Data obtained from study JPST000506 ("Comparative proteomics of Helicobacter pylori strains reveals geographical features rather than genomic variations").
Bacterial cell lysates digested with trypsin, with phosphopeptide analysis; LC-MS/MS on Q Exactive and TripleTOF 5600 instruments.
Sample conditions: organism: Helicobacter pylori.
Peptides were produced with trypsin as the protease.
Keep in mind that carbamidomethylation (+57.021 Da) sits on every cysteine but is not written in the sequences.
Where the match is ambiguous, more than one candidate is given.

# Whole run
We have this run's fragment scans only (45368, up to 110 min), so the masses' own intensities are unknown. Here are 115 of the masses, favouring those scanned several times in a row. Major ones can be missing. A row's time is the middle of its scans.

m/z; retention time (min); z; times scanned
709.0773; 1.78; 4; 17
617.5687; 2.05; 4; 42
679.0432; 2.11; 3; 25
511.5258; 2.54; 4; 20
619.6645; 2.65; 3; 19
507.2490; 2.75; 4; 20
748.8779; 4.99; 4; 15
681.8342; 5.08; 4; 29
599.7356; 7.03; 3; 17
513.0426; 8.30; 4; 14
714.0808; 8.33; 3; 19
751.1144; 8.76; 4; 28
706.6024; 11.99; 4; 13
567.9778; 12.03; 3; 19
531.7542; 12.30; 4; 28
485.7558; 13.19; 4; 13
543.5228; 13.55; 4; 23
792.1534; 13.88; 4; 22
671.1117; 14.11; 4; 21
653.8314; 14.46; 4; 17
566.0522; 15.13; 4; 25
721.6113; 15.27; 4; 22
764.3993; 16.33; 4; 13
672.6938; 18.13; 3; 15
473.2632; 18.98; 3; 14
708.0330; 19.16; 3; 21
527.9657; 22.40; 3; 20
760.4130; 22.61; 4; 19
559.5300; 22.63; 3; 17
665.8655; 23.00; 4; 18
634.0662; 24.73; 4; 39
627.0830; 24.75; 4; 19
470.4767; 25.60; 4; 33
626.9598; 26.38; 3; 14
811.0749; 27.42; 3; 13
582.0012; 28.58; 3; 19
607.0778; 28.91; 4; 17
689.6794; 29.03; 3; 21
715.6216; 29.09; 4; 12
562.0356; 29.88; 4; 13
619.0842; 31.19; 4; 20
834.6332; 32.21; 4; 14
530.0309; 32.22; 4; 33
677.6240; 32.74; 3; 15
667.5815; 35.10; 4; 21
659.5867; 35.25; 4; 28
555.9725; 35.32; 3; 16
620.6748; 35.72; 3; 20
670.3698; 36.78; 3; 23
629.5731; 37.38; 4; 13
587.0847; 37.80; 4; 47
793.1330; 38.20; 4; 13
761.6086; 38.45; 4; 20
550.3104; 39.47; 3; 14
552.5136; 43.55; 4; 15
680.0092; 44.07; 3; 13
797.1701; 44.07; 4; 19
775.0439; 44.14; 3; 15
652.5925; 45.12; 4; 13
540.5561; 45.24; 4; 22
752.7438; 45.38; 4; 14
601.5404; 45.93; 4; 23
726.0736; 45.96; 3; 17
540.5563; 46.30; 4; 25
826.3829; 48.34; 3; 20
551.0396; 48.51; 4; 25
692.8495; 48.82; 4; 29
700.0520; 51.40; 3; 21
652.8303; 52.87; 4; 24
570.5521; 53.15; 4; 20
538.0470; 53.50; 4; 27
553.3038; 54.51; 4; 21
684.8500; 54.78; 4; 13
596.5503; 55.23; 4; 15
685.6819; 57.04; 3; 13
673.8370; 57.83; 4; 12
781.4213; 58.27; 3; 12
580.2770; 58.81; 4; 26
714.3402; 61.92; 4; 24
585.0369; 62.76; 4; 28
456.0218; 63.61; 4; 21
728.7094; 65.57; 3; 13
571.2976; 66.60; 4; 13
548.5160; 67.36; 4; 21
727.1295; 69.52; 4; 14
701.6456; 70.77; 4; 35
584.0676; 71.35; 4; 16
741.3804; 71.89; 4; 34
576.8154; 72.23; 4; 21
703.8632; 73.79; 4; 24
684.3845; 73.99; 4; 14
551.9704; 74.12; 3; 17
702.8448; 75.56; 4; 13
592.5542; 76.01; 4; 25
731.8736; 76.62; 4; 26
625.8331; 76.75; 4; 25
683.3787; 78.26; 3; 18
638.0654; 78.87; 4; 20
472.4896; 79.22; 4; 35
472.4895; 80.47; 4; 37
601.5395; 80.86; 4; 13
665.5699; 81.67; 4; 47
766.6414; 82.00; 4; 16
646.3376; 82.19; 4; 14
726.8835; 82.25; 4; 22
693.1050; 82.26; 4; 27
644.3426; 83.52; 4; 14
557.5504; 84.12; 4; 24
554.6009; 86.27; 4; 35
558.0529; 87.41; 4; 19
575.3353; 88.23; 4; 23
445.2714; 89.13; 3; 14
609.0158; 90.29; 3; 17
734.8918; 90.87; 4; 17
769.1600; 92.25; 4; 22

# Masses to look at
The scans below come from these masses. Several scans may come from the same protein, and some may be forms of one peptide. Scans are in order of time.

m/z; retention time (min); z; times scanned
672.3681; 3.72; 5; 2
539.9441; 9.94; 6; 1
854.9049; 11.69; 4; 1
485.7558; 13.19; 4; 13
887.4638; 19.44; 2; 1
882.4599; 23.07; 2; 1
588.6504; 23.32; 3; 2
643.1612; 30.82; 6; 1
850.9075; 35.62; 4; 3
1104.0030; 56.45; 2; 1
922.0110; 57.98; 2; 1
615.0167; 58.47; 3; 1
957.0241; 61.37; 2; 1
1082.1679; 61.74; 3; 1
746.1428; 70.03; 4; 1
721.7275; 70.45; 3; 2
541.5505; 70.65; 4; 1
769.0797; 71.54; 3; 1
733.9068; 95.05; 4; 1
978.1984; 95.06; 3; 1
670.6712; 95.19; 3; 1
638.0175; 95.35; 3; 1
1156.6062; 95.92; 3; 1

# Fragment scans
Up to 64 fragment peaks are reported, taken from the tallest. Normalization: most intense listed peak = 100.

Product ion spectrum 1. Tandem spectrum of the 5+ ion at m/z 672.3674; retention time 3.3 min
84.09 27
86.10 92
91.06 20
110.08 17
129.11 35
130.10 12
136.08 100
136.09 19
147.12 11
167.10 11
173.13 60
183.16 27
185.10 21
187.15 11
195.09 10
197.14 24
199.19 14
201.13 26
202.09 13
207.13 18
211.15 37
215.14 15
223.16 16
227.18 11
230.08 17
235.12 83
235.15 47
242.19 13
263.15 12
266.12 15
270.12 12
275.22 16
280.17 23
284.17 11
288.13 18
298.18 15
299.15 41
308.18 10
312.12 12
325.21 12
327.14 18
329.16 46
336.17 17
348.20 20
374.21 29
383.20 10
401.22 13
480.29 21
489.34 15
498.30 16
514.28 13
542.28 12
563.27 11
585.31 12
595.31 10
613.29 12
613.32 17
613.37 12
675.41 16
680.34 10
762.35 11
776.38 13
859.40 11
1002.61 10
Peaks accounted for: 275.22 = y2, 130.10 = y3 3+, 489.34 = y4, 675.41 = y6, 1002.61 = y9, 201.13 = b2, 613.37 = b6, 498.30 = b5-H2O, 173.13 = a2
Potential peptides:
1) SLITTPIYYVNDVPHIGHAYTTLIADTLKK | 0.60

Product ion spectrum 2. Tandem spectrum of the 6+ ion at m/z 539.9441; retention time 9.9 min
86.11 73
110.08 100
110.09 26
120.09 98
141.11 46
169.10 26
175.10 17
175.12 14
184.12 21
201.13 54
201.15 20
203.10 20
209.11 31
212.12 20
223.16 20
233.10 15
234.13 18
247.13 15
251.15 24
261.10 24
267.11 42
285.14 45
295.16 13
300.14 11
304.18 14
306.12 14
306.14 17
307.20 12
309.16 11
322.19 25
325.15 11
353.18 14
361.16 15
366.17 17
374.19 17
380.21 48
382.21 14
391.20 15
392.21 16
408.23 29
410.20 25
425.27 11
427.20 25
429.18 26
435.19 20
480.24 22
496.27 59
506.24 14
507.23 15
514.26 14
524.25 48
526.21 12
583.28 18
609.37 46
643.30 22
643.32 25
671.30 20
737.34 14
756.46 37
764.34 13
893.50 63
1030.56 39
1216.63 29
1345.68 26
Peaks accounted for: 175.12 = y1, 425.27 = y3, 609.37 = y5, 756.46 = y6, 893.50 = y7, 1030.56 = y8, 1216.63 = y9, 1345.68 = y10, 408.23 = y3-NH3, 201.13 = a2, 300.14 = int. PAM, 309.16 = int. PPN, 410.20 = int. PPNT, 429.18 = int. PAME, 671.30 = int. PPNTNF
Potential peptides:
1) DLPPNTNFAGAIPAMEIHEWHHFLAHLR | 0.90

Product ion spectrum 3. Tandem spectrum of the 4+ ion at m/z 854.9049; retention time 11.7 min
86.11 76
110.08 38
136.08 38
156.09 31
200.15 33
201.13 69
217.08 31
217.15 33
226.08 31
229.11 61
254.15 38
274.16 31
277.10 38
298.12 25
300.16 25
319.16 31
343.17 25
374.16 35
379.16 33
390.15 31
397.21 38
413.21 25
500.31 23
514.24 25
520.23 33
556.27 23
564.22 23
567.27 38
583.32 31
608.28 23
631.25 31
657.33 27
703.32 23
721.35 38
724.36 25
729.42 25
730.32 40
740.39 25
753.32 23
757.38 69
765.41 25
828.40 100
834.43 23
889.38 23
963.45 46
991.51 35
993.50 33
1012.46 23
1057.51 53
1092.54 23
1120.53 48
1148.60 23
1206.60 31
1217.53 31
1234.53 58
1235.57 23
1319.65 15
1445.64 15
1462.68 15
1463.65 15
Peaks accounted for: 397.21 = y3, 730.32 = y6, 1057.51 = y9, 757.38 = b6, 828.40 = b7, 991.51 = b8, 1120.53 = b9, 1234.53 = b10, 1462.68 = b12, 567.27 = y5-CH4SO, 765.41 = y7-CH4SO, 993.50 = y9-CH4SO, 520.23 = y9-H2O 2+, 1217.53 = b10-NH3, 1445.64 = b12-NH3, 1092.54 = a9
Potential peptides:
1) RTEIQEAYENIDIEDLIANEPMVVSM[Oxidation]SYK | 0.75
2) RTEIQEAYENIDIEDLIANEPM[Oxidation]VVSMSYK | 0.10
The fragments leave the site open.

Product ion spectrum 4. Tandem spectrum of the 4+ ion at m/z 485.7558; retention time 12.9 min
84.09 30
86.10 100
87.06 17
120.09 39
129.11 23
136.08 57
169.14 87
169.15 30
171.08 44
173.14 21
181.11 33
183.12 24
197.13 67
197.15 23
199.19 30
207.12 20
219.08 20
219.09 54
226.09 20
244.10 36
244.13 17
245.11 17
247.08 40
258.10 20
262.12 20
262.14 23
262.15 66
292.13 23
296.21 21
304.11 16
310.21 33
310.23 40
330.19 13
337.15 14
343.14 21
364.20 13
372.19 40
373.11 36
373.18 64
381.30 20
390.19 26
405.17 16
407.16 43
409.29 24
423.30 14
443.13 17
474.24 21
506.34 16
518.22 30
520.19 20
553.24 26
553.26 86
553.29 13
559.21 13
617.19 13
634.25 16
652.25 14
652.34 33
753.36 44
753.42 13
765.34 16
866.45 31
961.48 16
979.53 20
Peaks accounted for: 262.14 = y2, 390.19 = y3, 553.26 = y4, 652.34 = y5, 753.36 = y6, 866.45 = y7, 979.53 = y8, 247.08 = b2, 652.25 = b6, 765.34 = b7, 961.48 = b9, 244.13 = y2-H2O, 245.11 = y2-NH3, 372.19 = y3-H2O, 373.18 = y3-NH3, 373.11 = b4-H2O, 520.19 = b5-H2O, 634.25 = b6-H2O, 219.08 = a2, 292.13 = int. GSF, 310.21 = int. IPV, 407.16 = int. YQD, 423.30 = int. IPVI
Potential peptides:
1) DMGSFNIPVIITVYQDK | 0.99

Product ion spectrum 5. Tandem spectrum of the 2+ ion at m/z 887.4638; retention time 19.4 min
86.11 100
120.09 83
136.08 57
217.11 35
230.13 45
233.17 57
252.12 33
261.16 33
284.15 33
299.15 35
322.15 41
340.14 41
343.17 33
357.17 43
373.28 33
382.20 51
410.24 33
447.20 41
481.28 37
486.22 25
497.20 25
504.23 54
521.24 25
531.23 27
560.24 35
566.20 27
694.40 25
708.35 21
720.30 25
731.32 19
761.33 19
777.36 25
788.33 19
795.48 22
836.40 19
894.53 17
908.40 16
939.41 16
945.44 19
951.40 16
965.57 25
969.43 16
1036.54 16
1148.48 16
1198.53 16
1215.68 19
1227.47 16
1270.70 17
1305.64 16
Peaks accounted for: 373.28 = y3, 694.40 = y6, 894.53 = y8, 965.57 = y9, 1270.70 = y12, 261.16 = b2, 504.23 = b4, 486.22 = b4-H2O, 233.17 = a2
Potential peptides:
1) FLENFSAASITGYLLK | 0.90

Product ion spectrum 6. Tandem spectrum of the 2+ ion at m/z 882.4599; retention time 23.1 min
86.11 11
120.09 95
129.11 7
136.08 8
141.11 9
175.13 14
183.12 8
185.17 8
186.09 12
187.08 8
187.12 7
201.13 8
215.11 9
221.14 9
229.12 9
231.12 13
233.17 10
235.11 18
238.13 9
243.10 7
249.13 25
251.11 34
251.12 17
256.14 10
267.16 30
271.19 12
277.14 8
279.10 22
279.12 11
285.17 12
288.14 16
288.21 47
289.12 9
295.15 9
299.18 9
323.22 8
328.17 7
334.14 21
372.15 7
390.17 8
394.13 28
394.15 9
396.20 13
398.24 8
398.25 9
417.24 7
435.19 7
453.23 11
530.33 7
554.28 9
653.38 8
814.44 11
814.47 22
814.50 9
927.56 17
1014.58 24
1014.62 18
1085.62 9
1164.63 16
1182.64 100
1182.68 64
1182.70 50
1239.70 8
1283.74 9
Peaks accounted for: 288.21 = y2, 417.24 = y3, 530.33 = y4, 814.47 = y7, 927.56 = y8, 1014.58 = y9, 1085.62 = y10, 1182.68 = y11, 1283.74 = y12, 187.08 = b2, 334.14 = b3, 396.20 = int. FFT, 398.24 = int. LGQV, 129.11 = R immonium
Potential peptides:
1) ADFFTPASLGQVLEIR | 0.99

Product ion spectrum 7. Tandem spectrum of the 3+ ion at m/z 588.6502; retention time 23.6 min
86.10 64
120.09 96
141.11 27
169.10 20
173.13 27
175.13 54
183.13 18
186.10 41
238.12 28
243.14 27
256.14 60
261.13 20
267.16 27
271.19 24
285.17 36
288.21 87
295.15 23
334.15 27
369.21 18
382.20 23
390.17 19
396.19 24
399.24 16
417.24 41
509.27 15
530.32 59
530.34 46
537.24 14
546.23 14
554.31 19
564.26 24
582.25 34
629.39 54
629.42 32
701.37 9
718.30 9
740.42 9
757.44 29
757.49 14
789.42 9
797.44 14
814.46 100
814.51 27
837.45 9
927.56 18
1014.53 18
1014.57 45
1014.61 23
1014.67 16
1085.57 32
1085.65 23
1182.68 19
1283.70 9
Same neutral mass as scan 6, in a different charge state and at about the same time. Recurring here: that scan's y2, y3, y4, y7, y8 and y11.
Peaks accounted for: 288.21 = y2, 417.24 = y3, 530.32 = y4, 629.39 = y5, 757.44 = y6, 814.46 = y7, 927.56 = y8, 1014.61 = y9, 1085.65 = y10, 1182.68 = y11, 1283.70 = y12, 789.42 = y14 2+, 582.25 = b5, 399.24 = y3-H2O, 740.42 = y6-NH3, 797.44 = y7-NH3, 564.26 = b5-H2O, 369.21 = int. PASL, 396.19 = int. FFT
Potential peptides:
1) ADFFTPASLGQVLEIR | 0.99

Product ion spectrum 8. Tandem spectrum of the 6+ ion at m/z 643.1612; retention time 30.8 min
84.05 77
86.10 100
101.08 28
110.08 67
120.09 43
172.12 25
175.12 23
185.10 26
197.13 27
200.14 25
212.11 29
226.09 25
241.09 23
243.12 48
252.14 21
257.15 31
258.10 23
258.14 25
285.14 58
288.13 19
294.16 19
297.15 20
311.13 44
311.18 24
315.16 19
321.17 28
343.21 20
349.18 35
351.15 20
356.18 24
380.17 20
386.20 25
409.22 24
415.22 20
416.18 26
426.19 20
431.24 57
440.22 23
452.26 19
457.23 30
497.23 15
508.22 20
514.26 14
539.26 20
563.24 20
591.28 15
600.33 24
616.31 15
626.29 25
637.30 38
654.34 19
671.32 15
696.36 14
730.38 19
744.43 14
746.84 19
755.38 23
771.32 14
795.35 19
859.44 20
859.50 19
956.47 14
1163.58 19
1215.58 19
Peaks accounted for: no ion series assigned
Potential peptides: unassigned

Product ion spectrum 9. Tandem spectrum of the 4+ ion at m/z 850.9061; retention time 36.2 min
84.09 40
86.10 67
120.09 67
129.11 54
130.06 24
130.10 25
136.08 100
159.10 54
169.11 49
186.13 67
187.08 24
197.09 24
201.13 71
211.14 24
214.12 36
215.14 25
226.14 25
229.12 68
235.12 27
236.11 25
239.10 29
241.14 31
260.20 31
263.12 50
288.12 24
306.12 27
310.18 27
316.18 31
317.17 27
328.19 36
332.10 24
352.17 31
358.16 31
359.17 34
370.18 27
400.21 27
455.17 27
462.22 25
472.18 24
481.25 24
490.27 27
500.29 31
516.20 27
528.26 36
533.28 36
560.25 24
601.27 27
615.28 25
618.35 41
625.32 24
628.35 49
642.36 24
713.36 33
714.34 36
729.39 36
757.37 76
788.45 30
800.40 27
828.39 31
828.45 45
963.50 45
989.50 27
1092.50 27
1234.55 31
Peaks accounted for: 310.18 = y2, 528.26 = y4, 615.28 = y5, 714.34 = y6, 500.29 = b4, 628.35 = b5, 757.37 = b6, 828.45 = b7, 1234.55 = b10, 370.18 = b3-NH3, 129.11 = a1
Potential peptides:
1) RTEIQEAYENIDIEDLIANEPMVVSMSYK | 0.90

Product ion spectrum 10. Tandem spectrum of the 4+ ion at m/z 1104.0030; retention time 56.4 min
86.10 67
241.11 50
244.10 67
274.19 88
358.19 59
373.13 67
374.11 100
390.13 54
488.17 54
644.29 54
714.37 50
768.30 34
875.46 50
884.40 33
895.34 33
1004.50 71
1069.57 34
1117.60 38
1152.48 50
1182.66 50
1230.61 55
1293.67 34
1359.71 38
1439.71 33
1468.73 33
Peaks accounted for: no ion series assigned
Potential peptides: no peptide assigned

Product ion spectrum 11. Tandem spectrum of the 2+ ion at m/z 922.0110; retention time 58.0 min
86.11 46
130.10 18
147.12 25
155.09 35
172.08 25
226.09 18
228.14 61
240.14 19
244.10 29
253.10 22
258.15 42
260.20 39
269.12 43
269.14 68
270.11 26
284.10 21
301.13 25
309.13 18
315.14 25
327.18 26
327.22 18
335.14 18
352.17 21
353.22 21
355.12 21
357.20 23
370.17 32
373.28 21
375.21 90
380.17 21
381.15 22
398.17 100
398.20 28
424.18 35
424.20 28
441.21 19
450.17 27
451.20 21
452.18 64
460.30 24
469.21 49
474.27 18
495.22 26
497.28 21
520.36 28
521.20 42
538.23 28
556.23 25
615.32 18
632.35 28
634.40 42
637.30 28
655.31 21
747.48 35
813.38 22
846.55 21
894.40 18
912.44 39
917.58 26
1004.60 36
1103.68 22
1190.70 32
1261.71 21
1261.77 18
Peaks accounted for: 260.20 = y2, 373.28 = y3, 520.36 = y4, 634.40 = y5, 747.48 = y6, 846.55 = y7, 917.58 = y8, 1004.60 = y9, 1103.68 = y10, 1190.70 = y11, 1261.77 = y12
Potential peptides:
1) AIPGNEASVSAVLNFLIK | 0.99

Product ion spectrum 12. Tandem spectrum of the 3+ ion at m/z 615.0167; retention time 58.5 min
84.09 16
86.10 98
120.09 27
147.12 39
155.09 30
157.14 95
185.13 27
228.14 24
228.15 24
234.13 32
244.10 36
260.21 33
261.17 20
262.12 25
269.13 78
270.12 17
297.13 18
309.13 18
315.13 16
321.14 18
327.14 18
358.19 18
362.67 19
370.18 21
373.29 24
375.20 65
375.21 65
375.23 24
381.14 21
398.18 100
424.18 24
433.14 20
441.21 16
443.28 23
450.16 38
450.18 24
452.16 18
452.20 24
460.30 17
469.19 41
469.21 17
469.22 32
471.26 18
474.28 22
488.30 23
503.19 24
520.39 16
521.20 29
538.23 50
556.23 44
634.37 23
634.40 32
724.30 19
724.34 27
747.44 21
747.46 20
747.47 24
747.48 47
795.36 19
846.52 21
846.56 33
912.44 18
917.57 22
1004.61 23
The same neutral mass as scan 11, in a different charge state and at about the same time. Shared peaks include that scan's y2, y5, y6, y7, y8 and y9.
Peaks accounted for: 260.21 = y2, 373.29 = y3, 634.40 = y5, 747.48 = y6, 846.56 = y7, 917.57 = y8, 1004.61 = y9, 185.13 = b2, 157.14 = a2
Potential peptides:
1) AIPGNEASVSAVLNFLIK | 0.90

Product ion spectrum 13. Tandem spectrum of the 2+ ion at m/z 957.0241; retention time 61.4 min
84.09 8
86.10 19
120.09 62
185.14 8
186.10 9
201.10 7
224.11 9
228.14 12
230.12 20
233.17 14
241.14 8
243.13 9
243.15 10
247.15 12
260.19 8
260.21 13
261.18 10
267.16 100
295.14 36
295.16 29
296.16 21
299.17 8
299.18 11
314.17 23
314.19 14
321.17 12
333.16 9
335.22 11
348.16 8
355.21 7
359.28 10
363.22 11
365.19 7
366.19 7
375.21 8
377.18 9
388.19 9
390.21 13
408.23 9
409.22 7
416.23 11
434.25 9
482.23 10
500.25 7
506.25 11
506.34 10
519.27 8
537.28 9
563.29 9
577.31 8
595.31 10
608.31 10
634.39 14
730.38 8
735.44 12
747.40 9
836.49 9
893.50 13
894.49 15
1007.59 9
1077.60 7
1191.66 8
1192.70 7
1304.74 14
Peaks accounted for: 260.19 = y2, 359.28 = y3, 506.34 = y4, 634.39 = y5, 735.44 = y6, 836.49 = y7, 893.50 = y8, 1077.60 = y10, 1191.66 = y11, 1304.74 = y12, 295.14 = b2, 408.23 = b3, 537.28 = b4, 608.31 = b5, 390.21 = b3-H2O, 519.27 = b4-H2O, 267.16 = a2, 296.16 = int. LEA-H2O, 299.17 = int. ALN, 314.17 = int. LEA, 375.21 = int. QFV, 377.18 = int. TQF, 388.19 = int. GTTQ
Potential peptides:
1) FFLEALNALGTTQFVLK isolated at M+1 | 0.85

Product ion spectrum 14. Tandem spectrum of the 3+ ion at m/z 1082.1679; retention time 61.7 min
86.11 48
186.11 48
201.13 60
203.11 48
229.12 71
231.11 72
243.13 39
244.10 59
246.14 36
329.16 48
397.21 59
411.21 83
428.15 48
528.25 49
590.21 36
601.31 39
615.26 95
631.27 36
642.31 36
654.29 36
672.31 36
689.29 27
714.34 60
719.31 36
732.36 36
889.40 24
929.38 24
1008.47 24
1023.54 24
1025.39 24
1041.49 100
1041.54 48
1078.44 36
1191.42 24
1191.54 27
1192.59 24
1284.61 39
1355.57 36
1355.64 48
Relative to scan 9, the neutral mass is about 156.11 Da lighter. The peaks in common include that scan's y5 and y6. Moved by the same mass: that scan's b10 to 1078.44 (b9 here).
Peaks accounted for: 397.21 = y3, 528.25 = y4, 615.26 = y5, 714.34 = y6, 1041.49 = y9, 1284.61 = y11, 1355.64 = y12, 672.31 = b6, 1078.44 = b9, 1191.54 = b10, 654.29 = b6-H2O
Potential peptides:
1) TEIQEAYENIDIEDLIANEPMVVSMSYK | 0.90

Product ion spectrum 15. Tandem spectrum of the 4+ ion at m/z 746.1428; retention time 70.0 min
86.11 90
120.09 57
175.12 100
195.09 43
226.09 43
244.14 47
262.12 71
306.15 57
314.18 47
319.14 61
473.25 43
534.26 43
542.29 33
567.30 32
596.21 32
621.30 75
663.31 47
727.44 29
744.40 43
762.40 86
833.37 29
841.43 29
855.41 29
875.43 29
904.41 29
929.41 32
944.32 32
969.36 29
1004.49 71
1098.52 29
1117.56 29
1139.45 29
Peaks accounted for: no ion series assigned
Potential peptides: none found

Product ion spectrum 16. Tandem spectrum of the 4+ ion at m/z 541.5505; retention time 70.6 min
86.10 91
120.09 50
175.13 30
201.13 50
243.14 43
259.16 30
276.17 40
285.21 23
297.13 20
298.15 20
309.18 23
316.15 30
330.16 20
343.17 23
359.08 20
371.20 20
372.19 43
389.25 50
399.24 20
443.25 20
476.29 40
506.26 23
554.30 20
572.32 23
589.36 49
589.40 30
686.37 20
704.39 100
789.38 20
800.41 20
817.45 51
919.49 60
Peaks accounted for: 276.17 = y2, 389.25 = y3, 476.29 = y4, 589.36 = y5, 704.39 = y6, 817.45 = y7, 243.14 = b2, 372.19 = b3, 572.32 = b5, 330.16 = b6 2+, 919.49 = b8, 686.37 = y6-H2O, 554.30 = b5-H2O, 789.38 = b7-NH3, 298.15 = int. DLS-H2O, 316.15 = int. DLS
Potential peptides:
1) KNEVTSFIEQGLLDLSITR | 0.99

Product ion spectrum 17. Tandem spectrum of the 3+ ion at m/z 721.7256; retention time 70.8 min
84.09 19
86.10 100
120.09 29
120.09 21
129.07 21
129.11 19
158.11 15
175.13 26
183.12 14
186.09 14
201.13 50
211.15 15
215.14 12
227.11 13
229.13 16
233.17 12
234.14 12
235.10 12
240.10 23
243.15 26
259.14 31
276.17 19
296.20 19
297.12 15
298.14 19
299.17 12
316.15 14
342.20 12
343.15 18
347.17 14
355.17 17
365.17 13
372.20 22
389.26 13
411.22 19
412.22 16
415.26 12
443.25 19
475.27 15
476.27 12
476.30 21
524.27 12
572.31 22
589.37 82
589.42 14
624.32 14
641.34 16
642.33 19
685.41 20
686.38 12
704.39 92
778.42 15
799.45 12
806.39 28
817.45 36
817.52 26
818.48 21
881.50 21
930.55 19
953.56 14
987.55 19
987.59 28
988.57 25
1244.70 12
Same neutral mass as scan 16, in a different charge state and at about the same time. Recurring here: scan 16's b2, b5, y2, y3, y6 and y7.
Peaks accounted for: 276.17 = y2, 389.26 = y3, 476.27 = y4, 589.37 = y5, 704.39 = y6, 817.45 = y7, 930.55 = y8, 987.59 = y9, 1244.70 = y11, 243.15 = b2, 372.20 = b3, 572.31 = b5, 806.39 = b7, 259.14 = y2-NH3, 686.38 = y6-H2O, 799.45 = y7-H2O, 355.17 = b3-NH3, 641.34 = b6-H2O, 642.33 = b6-NH3, 778.42 = a7, 299.17 = int. QGL, 316.15 = int. DLS, 415.26 = int. LSIT
Potential peptides:
1) KNEVTSFIEQGLLDLSITR | 0.99

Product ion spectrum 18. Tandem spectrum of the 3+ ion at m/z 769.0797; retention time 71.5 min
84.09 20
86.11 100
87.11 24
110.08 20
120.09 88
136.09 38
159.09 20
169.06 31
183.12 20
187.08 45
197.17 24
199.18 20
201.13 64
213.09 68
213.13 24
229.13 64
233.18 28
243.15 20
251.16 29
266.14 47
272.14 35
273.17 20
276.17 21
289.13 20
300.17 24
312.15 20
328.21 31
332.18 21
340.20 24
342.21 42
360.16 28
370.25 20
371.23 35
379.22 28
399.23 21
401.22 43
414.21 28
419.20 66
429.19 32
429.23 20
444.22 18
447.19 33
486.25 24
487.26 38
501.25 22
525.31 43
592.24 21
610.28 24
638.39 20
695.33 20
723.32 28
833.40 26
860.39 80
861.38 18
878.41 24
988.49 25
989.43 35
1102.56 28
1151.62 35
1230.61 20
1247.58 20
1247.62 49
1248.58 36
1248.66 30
Peaks accounted for: 525.31 = y4, 638.39 = y5, 401.22 = y6 2+, 1247.62 = y10, 187.08 = b2, 300.17 = b3, 370.25 = y3-H2O, 371.23 = y3-NH3, 1230.61 = y10-NH3, 169.06 = b2-H2O, 486.25 = b5-H2O
Potential peptides:
1) EGLFGVDILIPDFSYLHQIK isolated at M+1 | 0.45
2) EGLFGVNILIPDFSYLHQIK isolated at M+2 | 0.20
3) EGLFGVN[Deamidated]ILIPDFSYLHQIK isolated at M+1 | 0.20

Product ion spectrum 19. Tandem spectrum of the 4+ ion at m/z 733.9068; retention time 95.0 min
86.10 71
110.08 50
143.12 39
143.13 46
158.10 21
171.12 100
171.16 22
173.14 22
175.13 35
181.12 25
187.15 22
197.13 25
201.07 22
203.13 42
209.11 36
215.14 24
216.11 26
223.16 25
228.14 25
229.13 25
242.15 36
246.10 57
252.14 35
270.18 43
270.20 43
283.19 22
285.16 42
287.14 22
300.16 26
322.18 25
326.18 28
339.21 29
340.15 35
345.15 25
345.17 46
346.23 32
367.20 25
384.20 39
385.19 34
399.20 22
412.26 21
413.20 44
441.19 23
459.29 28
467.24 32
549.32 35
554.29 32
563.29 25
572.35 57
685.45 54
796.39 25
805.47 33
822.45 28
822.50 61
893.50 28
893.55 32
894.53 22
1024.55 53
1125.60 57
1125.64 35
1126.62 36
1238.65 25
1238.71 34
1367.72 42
Peaks accounted for: 175.13 = y1, 459.29 = y4, 572.35 = y5, 685.45 = y6, 822.50 = y7, 893.55 = y8, 1024.55 = y9, 1125.64 = y10, 1238.71 = y11, 1367.72 = y12, 171.12 = b2, 270.18 = b3, 805.47 = y7-NH3, 554.29 = y10-H2O 2+, 143.12 = a2, 242.15 = int. AAV, 285.16 = int. NAV, 287.14 = int. TAN, 300.16 = int. AVE, 340.15 = int. MAH, 412.26 = int. LINA, 441.19 = int. TMAH
Potential peptides:
1) GIVVMNIPTANTIAAVELTMAHLINAVR | 0.90

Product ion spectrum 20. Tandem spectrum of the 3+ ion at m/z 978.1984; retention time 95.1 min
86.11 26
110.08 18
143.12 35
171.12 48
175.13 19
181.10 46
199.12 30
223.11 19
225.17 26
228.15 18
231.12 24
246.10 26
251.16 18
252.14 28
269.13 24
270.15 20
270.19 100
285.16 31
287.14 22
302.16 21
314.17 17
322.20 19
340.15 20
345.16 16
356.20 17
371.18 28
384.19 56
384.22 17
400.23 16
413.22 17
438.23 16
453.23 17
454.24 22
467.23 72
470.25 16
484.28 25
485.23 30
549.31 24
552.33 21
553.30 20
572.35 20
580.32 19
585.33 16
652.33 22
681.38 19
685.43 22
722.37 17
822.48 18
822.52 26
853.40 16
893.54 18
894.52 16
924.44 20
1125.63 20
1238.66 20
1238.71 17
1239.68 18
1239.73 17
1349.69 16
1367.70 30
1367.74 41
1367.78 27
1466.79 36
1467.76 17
Same neutral mass as scan 19, at another charge and at about the same time. Shared peaks include scan 19's b2, b3, y5, y8, y10, y11 and y12.
Peaks accounted for: 572.35 = y5, 685.43 = y6, 822.48 = y7, 893.54 = y8, 1125.63 = y10, 1238.71 = y11, 1367.74 = y12, 171.12 = b2, 270.19 = b3, 1466.79 = b15, 1349.69 = y12-H2O, 143.12 = a2, 252.14 = int. PTA-H2O, 270.15 = int. PTA, 287.14 = int. TAN, 340.15 = int. MAH, 345.16 = int. VMN, 384.19 = int. PTAN, 453.23 = int. MAHL, 485.23 = int. PTANT
Potential peptides:
1) GIVVMNIPTANTIAAVELTMAHLINAVR | 0.90

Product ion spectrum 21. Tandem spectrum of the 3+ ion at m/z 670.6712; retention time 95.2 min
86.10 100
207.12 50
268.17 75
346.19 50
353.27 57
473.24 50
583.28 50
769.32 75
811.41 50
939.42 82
Peaks accounted for: 346.19 = y3, 769.32 = y6, 939.42 = y8, 583.28 = b6
Potential peptides:
1) DGEPLAYVLLGIMYENGR | 0.60

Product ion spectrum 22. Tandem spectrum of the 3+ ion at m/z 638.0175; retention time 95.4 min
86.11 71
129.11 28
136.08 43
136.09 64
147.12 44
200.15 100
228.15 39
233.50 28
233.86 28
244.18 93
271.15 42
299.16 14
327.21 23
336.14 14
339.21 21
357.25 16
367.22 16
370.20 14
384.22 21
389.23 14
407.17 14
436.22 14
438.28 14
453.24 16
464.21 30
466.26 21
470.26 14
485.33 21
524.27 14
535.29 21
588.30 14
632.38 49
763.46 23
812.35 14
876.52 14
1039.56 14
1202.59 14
Peaks accounted for: 244.18 = y2, 357.25 = y3, 485.33 = y5, 632.38 = y6, 876.52 = y8, 1039.56 = y9, 1202.59 = y10, 327.21 = b3, 384.22 = b4, 200.15 = a2
Potential peptides:
1) NIVGNVLYYLMFGALPK | 0.99

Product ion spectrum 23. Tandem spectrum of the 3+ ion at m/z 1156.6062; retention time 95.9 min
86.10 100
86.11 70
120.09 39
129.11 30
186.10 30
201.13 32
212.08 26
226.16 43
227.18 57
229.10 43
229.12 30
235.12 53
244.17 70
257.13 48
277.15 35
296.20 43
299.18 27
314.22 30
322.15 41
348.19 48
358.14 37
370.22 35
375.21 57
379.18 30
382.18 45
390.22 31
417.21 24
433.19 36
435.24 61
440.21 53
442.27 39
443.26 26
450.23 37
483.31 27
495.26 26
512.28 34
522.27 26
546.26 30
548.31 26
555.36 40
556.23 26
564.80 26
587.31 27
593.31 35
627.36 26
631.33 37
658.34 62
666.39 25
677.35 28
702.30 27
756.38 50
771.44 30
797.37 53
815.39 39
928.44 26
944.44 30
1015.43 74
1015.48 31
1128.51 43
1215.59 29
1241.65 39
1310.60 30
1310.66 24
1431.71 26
Peaks accounted for: 244.17 = y2, 375.21 = y3, 522.27 = y4, 593.31 = y5, 756.38 = y6, 435.24 = y7 2+, 1431.71 = y12, 229.10 = b2, 358.14 = b3, 702.30 = b6, 815.39 = b7, 944.44 = b8, 1015.48 = b9, 1128.51 = b10, 564.80 = b10 2+, 1241.65 = b11, 226.16 = y2-H2O, 797.37 = b7-H2O, 1310.66 = b12-H2O, 257.13 = int. ANA, 299.18 = int. IAN, 348.19 = int. SFL, 370.22 = int. IANA, 382.18 = int. YAF, 442.27 = int. KLEA, 495.26 = int. LYAF
Potential peptides:
1) NNESEKLEALLSLIANALLQSSFLLYAFMPK | 0.99

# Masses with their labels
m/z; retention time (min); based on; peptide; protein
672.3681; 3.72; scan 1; SLITTPIYYVNDVPHIGHAYTTLIADTLKK (uncertain); a variant or close relative of metG, if the peptide is right
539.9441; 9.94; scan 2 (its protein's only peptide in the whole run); DLPPNTNFAGAIPAMEIHEWHHFLAHLR; lpxD (rests on one peptide)
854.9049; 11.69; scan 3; RTEIQEAYENIDIEDLIANEPMVVSM[Oxidation]SYK (site uncertain); gyrA
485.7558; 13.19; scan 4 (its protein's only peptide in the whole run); DMGSFNIPVIITVYQDK; rplK (rests on one peptide)
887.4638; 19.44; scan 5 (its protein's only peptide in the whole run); FLENFSAASITGYLLK; HP_0567 (or a close relative) (rests on one peptide)
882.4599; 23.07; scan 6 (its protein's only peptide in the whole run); ADFFTPASLGQVLEIR; ybgC (rests on one peptide)
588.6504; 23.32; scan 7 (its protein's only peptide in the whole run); ADFFTPASLGQVLEIR; ybgC (rests on one peptide)
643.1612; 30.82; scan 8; no label; -
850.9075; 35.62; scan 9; RTEIQEAYENIDIEDLIANEPMVVSMSYK; gyrA
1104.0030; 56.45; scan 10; no label; -
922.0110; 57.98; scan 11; AIPGNEASVSAVLNFLIK; rnj
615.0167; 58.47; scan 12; AIPGNEASVSAVLNFLIK; rnj
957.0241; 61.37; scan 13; FFLEALNALGTTQFVLK isolated at M+1; a variant or close relative of dnaN
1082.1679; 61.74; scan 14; TEIQEAYENIDIEDLIANEPMVVSMSYK; gyrA
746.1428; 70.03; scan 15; no label; -
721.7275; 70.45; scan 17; KNEVTSFIEQGLLDLSITR; metG
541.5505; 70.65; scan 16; KNEVTSFIEQGLLDLSITR; metG
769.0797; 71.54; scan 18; EGLFGVDILIPDFSYLHQIK isolated at M+1 (only a guess); rnj, if the peptide is right
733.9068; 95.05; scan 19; GIVVMNIPTANTIAAVELTMAHLINAVR; D-3-phosphoglycerate dehydrogenase (A0A1Q9J8Q1)
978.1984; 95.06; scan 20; GIVVMNIPTANTIAAVELTMAHLINAVR; D-3-phosphoglycerate dehydrogenase (A0A1Q9J8Q1)
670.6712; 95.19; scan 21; DGEPLAYVLLGIMYENGR (uncertain); beta-lactamase (A5JGH8) (or a close relative), if the peptide is right
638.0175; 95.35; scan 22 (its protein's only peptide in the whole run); NIVGNVLYYLMFGALPK; Quinone-reactive Ni/Fe-hydrogenase small chainprecursor (A0AAD1DBQ8) (rests on one peptide)
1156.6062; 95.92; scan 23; NNESEKLEALLSLIANALLQSSFLLYAFMPK; metG

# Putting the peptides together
- Scans 3, 9 and 14: 2 peptides of DNA gyrase subunit A (gyrA, A0A6S6PDX9). These scans cover residues 486-514 of its 827 residues.
- Scans 16, 17 and 23: 2 peptides of Methionine--tRNA ligase (metG, P56127). These scans cover residues 190-208 and 437-467 of its 650 residues. Scan 1 may belong here too.